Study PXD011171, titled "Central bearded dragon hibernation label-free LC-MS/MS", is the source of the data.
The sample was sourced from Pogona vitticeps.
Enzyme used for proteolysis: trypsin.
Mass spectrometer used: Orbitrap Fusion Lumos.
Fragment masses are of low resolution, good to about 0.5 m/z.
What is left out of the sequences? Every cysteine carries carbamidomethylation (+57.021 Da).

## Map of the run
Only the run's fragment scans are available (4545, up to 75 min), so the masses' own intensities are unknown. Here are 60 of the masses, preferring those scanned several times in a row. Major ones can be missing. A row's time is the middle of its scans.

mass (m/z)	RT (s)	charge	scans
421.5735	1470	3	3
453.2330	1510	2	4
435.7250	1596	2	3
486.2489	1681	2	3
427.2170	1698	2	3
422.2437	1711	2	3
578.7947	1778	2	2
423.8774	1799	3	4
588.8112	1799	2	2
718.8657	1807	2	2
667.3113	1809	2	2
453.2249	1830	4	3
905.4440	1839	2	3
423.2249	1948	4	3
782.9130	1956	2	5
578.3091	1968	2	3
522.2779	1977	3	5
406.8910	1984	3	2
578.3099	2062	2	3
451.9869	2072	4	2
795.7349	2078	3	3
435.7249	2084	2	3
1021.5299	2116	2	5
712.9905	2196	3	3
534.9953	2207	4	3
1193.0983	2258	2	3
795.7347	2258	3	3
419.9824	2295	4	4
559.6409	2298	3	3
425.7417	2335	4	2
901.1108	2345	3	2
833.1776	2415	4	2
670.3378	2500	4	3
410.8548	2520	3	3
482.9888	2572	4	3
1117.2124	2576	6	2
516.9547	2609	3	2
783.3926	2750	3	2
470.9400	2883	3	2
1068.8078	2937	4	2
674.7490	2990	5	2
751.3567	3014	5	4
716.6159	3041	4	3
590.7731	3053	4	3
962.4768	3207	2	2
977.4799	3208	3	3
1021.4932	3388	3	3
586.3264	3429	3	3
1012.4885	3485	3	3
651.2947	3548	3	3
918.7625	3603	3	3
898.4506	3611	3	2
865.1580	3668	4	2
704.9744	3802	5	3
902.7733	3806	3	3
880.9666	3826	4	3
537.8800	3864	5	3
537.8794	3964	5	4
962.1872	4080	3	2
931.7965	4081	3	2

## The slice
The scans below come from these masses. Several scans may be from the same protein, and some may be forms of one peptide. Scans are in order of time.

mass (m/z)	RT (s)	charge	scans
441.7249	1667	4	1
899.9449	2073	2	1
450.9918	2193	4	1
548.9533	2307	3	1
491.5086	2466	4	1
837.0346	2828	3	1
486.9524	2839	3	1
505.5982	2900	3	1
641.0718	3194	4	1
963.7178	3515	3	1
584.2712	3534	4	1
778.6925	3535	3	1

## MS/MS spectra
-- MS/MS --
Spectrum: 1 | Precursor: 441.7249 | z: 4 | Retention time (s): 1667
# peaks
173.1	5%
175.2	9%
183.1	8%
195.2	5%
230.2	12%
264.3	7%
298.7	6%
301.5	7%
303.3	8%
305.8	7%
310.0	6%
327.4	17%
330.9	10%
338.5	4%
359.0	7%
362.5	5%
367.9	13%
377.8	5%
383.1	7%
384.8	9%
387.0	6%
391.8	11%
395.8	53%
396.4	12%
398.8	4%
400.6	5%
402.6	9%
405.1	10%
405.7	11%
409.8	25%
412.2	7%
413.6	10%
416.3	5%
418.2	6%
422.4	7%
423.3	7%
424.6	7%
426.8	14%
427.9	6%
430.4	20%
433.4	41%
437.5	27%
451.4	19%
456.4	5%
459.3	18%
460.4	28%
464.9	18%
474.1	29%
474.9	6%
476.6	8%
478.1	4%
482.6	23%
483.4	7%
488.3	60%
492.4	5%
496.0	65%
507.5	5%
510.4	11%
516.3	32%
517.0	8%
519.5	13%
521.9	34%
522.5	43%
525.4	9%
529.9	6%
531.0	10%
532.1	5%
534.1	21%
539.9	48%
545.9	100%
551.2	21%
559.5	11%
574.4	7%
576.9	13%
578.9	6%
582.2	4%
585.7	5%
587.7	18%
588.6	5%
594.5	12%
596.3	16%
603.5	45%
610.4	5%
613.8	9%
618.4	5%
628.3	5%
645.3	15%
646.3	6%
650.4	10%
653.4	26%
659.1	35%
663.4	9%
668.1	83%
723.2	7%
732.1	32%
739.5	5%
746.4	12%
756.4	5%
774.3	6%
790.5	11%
Assigned peaks:
y15(3+) 545.9
y12(2+) 668.1
y9(2+) 496.0
y7(2+) 395.8
y11(2+) 603.5
y14(3+) 521.9
y13(2+) 732.1
y8(2+) 460.4
parent-18(4+) 437.5
y6 or b12(2+) 653.4
b4 430.4
y4 459.3
y5 596.3
y7 790.5
y1 175.2
b2-18 183.1
y2 303.3
b7 774.3
b6-18 628.3
Proposed peptide: (+42.01)-SATKESQAEHGHGVKR (99%)
From: Small acidic protein (C1H11orf58, A0ABM5F8S6)

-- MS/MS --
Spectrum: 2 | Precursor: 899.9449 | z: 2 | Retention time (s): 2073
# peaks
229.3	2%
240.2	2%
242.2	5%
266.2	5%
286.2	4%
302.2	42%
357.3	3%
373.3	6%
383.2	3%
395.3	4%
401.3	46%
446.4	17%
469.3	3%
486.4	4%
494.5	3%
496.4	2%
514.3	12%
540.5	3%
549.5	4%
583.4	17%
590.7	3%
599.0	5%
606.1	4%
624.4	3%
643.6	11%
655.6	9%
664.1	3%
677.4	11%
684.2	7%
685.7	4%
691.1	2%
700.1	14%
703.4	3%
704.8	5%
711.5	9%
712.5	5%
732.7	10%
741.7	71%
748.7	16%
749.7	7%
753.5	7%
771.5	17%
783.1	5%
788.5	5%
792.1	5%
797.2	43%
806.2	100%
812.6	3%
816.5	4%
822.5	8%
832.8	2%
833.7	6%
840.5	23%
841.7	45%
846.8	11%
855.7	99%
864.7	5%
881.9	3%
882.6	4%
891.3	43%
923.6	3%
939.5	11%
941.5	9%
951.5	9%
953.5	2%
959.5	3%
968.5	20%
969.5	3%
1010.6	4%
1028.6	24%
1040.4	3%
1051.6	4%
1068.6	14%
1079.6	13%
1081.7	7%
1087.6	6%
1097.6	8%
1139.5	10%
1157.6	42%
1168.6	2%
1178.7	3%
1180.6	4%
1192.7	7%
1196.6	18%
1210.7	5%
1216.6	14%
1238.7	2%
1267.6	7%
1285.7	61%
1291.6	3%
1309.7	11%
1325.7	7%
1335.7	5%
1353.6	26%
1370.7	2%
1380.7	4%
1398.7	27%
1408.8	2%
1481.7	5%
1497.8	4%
Assigned peaks:
b14(2+) 806.2
b15(2+) 855.7
b13(2+) 741.7
y11 1285.7
b4 401.3
parent-18(2+) 891.3
b3 302.2
y10 1157.6
y12 1398.7
b12 1353.6
y9 1028.6
y7 840.5
b7 771.5
y5 583.4
y4 446.4
b11 1216.6
y12(2+) 700.1
b5 514.3
y11(2+) 643.6
b12(2+) 677.4
y10-18 1139.5
y8 941.5
y7-18 822.5
b7-18 753.5
y11-18 1267.6
a12 1325.7
b10 1087.6
a4 373.3
b12-18 1335.7
b13 1481.7
y6 712.5
y9-18 1010.6
y12-18 1380.7
y13 1497.8
b6-18 624.4
y8-18 923.6
b9 959.5
b4-18 383.2
b5-18 496.4
Proposed peptide: DGEVIKESTQEHKEVA (99%)
From: Glial fibrillary acidic protein (GFAP, A0A6J0U1G0)

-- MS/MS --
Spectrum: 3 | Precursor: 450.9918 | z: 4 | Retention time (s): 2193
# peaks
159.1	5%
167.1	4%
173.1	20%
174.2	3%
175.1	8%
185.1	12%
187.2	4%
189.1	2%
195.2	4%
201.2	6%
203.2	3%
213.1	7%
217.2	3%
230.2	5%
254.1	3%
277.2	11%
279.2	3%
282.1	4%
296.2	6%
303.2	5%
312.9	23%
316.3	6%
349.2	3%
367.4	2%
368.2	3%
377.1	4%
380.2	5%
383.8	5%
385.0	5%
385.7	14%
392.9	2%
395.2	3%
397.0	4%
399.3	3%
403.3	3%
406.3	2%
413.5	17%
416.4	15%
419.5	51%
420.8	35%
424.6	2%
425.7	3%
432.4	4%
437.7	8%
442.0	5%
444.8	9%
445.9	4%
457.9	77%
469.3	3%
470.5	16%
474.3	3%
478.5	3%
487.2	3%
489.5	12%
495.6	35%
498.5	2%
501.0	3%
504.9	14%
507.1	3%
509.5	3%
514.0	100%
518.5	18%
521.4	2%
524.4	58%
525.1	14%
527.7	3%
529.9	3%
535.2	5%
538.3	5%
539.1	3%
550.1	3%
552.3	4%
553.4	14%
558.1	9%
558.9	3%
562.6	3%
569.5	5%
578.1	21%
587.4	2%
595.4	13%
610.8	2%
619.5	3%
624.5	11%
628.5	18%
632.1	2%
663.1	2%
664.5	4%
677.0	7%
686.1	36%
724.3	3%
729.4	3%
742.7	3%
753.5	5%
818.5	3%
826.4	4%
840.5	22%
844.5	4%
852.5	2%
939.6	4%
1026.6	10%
Assigned peaks:
y9(2+) 514.0
y12(3+) 457.9
y14(3+) 524.4
y11(3+) 419.5
y12(2+) 686.1
y13(3+) 495.6
y7(2+) 420.8
y5(2+) 312.9
y7 840.5
y10(2+) 578.1
y11(2+) 628.5
y8(2+) 470.5
y3 416.4
b10(2+) 525.1
y10(3+) 385.7
y9-18(2+) 504.9
y4 553.4
y4(2+) 277.2
y5 624.5
y9 1026.6
y15(3+) 558.1
y1 175.1
y2 303.2
y6 753.5
y8 939.6
a2 203.2
Proposed peptide: ETSLDTKSVSEAHLKR (99%)
From: Glial fibrillary acidic protein (GFAP, A0A6J0U1G0)

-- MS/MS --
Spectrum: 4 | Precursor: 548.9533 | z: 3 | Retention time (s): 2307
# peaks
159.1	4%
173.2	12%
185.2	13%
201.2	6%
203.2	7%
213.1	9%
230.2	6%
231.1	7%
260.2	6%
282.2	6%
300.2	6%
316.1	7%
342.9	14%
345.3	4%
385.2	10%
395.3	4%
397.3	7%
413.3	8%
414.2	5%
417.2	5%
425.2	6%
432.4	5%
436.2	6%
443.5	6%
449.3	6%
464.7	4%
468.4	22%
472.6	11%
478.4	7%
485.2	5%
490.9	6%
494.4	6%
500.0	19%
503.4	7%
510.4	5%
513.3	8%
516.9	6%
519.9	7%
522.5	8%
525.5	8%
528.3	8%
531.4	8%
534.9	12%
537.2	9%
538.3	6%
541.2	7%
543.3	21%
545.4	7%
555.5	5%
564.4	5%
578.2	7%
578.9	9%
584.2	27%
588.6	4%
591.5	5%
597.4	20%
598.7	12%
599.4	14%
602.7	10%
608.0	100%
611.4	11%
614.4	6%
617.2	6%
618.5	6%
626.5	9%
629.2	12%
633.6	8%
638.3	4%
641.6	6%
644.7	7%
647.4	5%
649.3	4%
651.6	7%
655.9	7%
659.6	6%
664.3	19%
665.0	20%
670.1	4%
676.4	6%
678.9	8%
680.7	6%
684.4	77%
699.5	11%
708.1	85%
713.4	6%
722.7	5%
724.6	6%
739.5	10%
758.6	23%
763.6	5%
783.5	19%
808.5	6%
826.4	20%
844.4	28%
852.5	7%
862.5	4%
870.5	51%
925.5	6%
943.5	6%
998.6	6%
Relative to scan 3, this peptide measures about 156.10 Da lighter. Moved by the same mass: that scan's y3 to 260.2 (y2 here), y4 to 397.3 (y3 here), y5 to 468.4 (y4 here), y6 to 597.4 (y5 here), y7 to 684.4 (y6 here).
Assigned peaks:
y11(2+) 608.0
y13(2+) 708.1
y6 684.4
y8 870.5
b8-18 844.4
y14(2+) 758.6
y4 468.4
parent-18(3+) 543.3
y5 597.4
y12(2+) 664.3
y9(2+) 500.0
y7 783.5
y6(2+) 342.9
b2-18 213.1
b4-18 413.3
b5-18 528.3
b2 231.1
y3 397.3
y9 998.6
b9-18 943.5
y2 260.2
b8 862.5
Proposed peptide: ETSLDTKSVSEAHLK (99%)
From: Glial fibrillary acidic protein (GFAP, A0A6J0U1G0)

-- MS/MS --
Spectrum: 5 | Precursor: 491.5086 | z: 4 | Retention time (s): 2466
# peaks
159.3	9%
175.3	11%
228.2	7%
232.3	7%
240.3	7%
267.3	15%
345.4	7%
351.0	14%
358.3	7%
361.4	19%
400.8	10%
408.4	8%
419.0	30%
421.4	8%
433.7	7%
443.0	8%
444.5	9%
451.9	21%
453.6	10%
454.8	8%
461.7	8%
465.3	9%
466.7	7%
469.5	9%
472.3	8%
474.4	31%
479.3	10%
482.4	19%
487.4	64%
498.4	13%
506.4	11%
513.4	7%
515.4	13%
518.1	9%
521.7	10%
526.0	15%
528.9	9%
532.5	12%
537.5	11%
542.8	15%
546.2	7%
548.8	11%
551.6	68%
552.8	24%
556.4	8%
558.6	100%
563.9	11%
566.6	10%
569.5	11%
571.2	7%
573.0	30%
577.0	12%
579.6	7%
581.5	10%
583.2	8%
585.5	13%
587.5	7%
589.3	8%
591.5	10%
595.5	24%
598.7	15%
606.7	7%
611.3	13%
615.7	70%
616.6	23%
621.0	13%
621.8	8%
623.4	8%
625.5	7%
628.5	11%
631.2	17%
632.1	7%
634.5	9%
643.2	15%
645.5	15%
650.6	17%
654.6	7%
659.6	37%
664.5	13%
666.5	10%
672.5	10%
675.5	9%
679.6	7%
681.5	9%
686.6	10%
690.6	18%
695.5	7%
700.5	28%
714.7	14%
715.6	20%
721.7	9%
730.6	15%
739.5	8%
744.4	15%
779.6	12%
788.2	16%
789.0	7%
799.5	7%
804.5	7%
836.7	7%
Assigned peaks: nothing assigned
Proposed peptide: none found

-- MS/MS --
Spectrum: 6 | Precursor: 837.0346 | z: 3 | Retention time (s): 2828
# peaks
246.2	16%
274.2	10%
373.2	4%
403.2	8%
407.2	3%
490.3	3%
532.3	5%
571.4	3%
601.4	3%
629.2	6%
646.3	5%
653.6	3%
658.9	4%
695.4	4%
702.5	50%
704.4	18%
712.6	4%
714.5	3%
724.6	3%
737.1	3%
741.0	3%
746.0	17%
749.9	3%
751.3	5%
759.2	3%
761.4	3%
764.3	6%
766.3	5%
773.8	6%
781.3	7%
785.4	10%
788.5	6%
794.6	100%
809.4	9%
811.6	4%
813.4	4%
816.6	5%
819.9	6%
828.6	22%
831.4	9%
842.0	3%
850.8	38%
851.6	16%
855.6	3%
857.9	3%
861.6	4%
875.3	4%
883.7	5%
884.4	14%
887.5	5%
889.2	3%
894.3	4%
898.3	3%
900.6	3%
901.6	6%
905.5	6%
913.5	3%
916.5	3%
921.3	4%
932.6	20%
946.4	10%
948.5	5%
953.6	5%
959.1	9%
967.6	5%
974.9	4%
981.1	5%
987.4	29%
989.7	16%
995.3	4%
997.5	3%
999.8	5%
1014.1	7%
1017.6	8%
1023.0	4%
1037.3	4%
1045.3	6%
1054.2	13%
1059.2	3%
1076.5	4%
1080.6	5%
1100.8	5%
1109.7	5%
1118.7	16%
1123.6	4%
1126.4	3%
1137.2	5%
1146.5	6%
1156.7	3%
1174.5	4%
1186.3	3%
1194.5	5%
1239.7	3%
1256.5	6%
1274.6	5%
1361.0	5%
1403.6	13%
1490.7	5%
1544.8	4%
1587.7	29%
Assigned peaks:
y16(2+) 794.6
y14(2+) 702.5
y17(2+) 850.8
y16 1587.7
y18(2+) 932.6
y7 704.4
y15(2+) 746.0
a2 246.2
y21(2+) 1118.7
y19(2+) 989.7
y14 1403.6
y20(2+) 1054.2
y10 946.4
b2 274.2
y16-18(2+) 785.4
parent-18(3+) 831.4
b6 809.4
b3 403.2
y11 1017.6
y12 1146.5
b5 646.3
y15 1490.7
b4 532.3
Proposed peptide: CLEENYLPSPCEAGGKPCSAGGR (99%)
From: Vasotocin-neurophysin VT-like isoform X2 (LOC110091671, A0A6J0VH49)

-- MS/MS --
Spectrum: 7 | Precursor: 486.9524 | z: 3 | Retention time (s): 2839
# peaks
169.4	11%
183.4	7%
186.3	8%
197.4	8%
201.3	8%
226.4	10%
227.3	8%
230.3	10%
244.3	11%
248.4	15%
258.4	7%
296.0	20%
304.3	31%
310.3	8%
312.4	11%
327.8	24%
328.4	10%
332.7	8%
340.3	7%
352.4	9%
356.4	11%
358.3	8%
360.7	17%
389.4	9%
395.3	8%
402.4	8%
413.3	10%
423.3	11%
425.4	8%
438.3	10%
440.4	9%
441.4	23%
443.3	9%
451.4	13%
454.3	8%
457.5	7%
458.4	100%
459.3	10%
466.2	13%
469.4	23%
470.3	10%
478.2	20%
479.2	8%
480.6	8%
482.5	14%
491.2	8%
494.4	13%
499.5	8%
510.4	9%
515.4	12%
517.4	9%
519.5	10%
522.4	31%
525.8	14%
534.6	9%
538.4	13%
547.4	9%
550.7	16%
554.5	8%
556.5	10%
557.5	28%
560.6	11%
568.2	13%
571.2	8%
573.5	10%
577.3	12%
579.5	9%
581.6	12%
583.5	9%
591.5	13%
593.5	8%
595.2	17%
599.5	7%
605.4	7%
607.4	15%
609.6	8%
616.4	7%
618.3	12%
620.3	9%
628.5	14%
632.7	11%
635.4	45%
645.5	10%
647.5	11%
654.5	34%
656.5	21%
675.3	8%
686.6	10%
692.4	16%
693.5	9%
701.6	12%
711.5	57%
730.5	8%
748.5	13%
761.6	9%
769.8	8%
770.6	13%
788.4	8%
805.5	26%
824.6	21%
Assigned peaks:
y4 458.4
y7 711.5
b6 635.4
y6 654.5
b5 522.4
y5 557.5
b8 805.5
y4-17 441.4
y9(2+) 469.4
y8 824.6
b7 748.5
b4 451.4
y13(2+) 701.6
y7(2+) 356.4
b4(2+) 226.4
y4 13C 459.3
y11(2+) 573.5
b7-18 730.5
Proposed peptide: GQQHAILGPVPLTK (99%)
From: LysM and putative peptidoglycan-binding domain-containing protein 1 (LYSMD1, A0A6J0U273)

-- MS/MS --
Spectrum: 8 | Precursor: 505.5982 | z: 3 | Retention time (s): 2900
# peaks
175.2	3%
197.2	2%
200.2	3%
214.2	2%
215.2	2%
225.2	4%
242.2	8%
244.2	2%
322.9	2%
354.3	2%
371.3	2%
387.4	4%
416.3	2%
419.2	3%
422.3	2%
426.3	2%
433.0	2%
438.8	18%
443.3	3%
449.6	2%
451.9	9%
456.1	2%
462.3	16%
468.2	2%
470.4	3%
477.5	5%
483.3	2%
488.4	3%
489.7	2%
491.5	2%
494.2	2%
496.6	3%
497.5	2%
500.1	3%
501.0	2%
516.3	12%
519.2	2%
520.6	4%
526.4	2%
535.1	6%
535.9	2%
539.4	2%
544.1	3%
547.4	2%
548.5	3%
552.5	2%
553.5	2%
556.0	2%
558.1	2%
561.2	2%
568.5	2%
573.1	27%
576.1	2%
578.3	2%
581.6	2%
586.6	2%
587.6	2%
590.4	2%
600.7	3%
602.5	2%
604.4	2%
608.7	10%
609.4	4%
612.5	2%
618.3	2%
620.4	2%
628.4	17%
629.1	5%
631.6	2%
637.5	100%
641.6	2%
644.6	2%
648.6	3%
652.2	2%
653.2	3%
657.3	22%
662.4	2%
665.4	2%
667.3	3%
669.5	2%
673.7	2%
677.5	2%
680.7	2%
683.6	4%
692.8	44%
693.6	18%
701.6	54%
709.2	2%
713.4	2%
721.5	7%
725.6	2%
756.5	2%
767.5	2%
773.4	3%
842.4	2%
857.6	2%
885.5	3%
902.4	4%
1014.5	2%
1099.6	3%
Assigned peaks:
y10(2+) 637.5
y11(2+) 701.6
y11-18(2+) or y11-17(2+) 692.8
y9(2+) 573.1
y10-18(2+) 628.4
y11-18(3+) or y11-17(3+) 462.3
y8(2+) 516.3
y7(2+) 451.9
b2 242.2
y6(2+) 387.4
y7 902.4
y1 175.2
y6 773.4
b3 371.3
Proposed peptide: IQELEEELARER (98%)
From: Ubiquitin-like modifier-activating enzyme 5 (UBA5, A0A6J0UHW9)

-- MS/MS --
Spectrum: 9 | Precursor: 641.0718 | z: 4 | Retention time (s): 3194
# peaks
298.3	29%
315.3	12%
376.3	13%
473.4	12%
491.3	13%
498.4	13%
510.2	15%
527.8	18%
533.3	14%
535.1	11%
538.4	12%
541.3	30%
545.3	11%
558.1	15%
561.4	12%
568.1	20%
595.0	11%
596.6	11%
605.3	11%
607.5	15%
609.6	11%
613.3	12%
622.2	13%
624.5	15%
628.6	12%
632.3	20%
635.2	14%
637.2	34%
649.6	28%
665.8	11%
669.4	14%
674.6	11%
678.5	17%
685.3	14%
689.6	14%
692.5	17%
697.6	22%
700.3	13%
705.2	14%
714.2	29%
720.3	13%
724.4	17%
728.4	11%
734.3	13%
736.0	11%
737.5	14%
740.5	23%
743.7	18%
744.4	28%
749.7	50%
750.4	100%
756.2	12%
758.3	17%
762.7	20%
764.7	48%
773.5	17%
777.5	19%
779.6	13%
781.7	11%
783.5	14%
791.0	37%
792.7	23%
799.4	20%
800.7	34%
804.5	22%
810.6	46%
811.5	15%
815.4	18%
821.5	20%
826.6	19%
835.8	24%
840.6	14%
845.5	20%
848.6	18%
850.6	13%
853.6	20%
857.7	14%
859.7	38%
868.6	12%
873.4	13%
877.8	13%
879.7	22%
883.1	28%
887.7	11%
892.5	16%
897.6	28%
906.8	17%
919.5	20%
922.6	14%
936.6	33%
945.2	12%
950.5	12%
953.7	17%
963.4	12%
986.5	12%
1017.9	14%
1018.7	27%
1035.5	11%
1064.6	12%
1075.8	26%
Assigned peaks:
y21(3+) 749.7
y14(2+) 764.7
y15-18(2+) 791.0
y18(2+) 936.6
y13(2+) or b12(2+) 714.2
y12(2+) 649.6
y20(2+) 1075.8
y11(2+) or b10(2+) 568.1
y9 919.5
y7 777.5
y8 848.6
y6 678.5
b7 892.5
y5 607.5
b8 963.4
b2 315.3
Proposed peptide: WKPDYDSAATEYSKAAVAFKNAK (99%)
From: Gamma-soluble NSF attachment protein (NAPG, A0A6J0TSN5)

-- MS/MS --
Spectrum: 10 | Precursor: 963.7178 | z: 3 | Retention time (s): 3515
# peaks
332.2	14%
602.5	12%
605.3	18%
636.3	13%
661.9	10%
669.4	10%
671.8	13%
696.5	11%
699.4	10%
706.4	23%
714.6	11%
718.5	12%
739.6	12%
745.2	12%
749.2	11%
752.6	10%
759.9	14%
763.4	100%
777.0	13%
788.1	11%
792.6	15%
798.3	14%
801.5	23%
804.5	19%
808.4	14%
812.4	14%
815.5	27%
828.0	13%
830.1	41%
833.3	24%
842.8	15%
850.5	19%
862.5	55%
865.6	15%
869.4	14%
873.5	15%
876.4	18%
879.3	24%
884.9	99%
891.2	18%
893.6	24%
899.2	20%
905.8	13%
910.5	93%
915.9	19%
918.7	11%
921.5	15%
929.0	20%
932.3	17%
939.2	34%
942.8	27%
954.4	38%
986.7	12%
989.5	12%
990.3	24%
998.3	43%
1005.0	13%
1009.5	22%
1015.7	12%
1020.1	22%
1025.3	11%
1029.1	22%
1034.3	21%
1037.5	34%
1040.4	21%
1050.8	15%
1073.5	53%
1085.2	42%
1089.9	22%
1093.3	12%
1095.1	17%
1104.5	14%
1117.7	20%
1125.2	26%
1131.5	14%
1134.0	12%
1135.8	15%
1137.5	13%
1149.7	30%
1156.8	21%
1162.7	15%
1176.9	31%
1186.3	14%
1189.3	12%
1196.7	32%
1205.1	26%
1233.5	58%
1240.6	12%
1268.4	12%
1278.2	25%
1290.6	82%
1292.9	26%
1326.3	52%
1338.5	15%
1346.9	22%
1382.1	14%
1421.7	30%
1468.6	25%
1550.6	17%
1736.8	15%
Assigned peaks:
y7 763.4
y8 910.5
y11 1290.6
y10 1233.5
y9 1073.5
y12 1421.7
b13 1468.6
b8 833.3
b17(2+) 990.3
y6 706.4
y17(2+) 1029.1
y5 605.3
y13 1550.6
y15 1736.8
y15(2+) 869.4
b3 332.2
b20-18(2+) 1134.0
Proposed peptide: GNCFGPSICCGEEMGCYFGTSETLR (99%)
From: Vasotocin-neurophysin VT-like isoform X2 (LOC110091671, A0A6J0VH49)

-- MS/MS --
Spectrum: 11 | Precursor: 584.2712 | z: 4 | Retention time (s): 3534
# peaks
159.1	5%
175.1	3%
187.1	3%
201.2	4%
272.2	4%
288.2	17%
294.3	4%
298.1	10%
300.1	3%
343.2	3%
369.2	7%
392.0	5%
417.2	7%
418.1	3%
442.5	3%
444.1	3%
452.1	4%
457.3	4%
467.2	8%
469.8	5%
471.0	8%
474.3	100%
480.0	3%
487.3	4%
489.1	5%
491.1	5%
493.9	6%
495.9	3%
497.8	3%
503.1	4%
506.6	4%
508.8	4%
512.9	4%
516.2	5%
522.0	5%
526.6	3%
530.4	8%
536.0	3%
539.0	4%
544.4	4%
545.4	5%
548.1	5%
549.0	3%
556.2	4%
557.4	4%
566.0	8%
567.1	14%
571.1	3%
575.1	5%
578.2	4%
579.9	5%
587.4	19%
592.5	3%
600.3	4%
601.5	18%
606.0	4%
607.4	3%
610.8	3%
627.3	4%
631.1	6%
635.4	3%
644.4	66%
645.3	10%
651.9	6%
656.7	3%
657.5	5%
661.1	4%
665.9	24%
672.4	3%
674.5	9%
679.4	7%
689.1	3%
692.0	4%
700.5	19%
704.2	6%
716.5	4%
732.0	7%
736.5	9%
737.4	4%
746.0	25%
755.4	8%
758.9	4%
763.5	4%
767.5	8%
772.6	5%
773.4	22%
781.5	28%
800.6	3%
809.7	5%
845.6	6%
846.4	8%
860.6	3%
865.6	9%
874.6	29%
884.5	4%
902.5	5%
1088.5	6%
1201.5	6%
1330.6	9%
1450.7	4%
Assigned peaks:
y4 474.3
y6 644.4
b14(2+) 874.6
y13(2+) or b12(2+) 781.5
b11(2+) 746.0
b10(2+) 665.9
y7 or b6 773.4
y5 587.4
b9(2+) 601.5
y2 288.2
y10(2+) 567.1
b2 298.1
b14-18(2+) 865.6
b10 1330.6
y7-18 or b6-18 755.4
y3 417.2
b3 369.2
b8 1088.5
b9 1201.5
b7 902.5
imm. W 159.1
b4 516.2
y4-17 457.3
b5-18 627.3
y1 175.1
Proposed peptide: CHAFEKEWLECAEGIGELR (99%)
From: NADH dehydrogenase [ubiquinone] iron-sulfur protein 5 (NDUFS5, A0A6J0UDM3)

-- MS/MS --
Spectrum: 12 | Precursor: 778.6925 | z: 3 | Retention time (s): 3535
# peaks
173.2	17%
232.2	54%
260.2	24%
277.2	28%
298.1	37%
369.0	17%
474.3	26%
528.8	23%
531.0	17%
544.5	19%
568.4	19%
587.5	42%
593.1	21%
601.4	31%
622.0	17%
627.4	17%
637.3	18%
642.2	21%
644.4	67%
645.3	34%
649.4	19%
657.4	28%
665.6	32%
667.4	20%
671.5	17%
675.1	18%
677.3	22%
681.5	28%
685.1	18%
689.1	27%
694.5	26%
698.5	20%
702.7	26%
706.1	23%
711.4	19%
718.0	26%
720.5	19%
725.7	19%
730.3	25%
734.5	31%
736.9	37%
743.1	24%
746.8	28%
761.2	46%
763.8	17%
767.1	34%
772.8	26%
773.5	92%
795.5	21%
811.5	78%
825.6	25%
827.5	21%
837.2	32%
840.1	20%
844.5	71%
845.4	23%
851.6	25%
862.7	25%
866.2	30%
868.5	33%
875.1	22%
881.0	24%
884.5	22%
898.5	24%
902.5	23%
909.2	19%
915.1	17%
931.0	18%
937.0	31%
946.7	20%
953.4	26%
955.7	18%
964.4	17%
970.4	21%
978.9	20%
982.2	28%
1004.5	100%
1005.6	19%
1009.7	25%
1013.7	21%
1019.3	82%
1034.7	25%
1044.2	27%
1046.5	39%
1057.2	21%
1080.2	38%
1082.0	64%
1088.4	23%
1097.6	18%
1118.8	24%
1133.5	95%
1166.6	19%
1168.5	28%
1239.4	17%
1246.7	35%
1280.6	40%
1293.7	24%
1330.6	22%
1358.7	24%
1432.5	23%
The same neutral mass as scan 11, in a different charge state and at about the same time. The peaks in common include that scan's b7, b8, b9(2+), b10, b10(2+), y4, y5 and y6.
Assigned peaks:
y9 1004.5
y10 1133.5
y7 773.5
y17(2+) 1019.3
y8 844.5
y6 644.4
y5 587.5
b11-18(2+) 736.9
b2 298.1
y11 1246.7
b10(2+) 665.6
b9(2+) 601.4
y4 474.3
b8 1088.4
b7 902.5
b10 1330.6
y9 13C 1005.6
b15(2+) 931.0
Proposed peptide: CHAFEKEWLECAEGIGELR (99%)
From: NADH dehydrogenase [ubiquinone] iron-sulfur protein 5 (NDUFS5, A0A6J0UDM3)

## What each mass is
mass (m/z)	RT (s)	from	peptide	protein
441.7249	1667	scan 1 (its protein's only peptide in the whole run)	(+42.01)-SATKESQAEHGHGVKR	C1H11orf58 (rests on one peptide)
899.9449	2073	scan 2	DGEVIKESTQEHKEVA	GFAP
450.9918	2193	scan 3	ETSLDTKSVSEAHLKR	GFAP
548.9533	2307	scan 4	ETSLDTKSVSEAHLK	GFAP
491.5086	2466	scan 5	unknown	-
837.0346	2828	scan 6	CLEENYLPSPCEAGGKPCSAGGR	Vasotocin-neurophysin VT-like isoform X2 (A0A6J0VH49)
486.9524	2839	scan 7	GQQHAILGPVPLTK	LYSMD1
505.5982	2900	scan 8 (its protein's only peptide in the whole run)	IQELEEELARER	UBA5 (rests on one peptide)
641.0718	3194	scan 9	WKPDYDSAATEYSKAAVAFKNAK	NAPG
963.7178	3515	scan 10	GNCFGPSICCGEEMGCYFGTSETLR	Vasotocin-neurophysin VT-like isoform X2 (A0A6J0VH49)
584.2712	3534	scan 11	CHAFEKEWLECAEGIGELR	NDUFS5
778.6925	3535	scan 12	CHAFEKEWLECAEGIGELR	NDUFS5

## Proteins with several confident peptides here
- Scans 2, 3 and 4: 3 peptides of Glial fibrillary acidic protein (GFAP, A0A6J0U1G0). These scans cover residues 405-420 and 431-446 of its 446 residues.
- Scans 6 and 10: 2 peptides of Vasotocin-neurophysin VT-like isoform X2 (LOC110091671, A0A6J0VH49). These scans cover residues 47-94 of its 160 residues.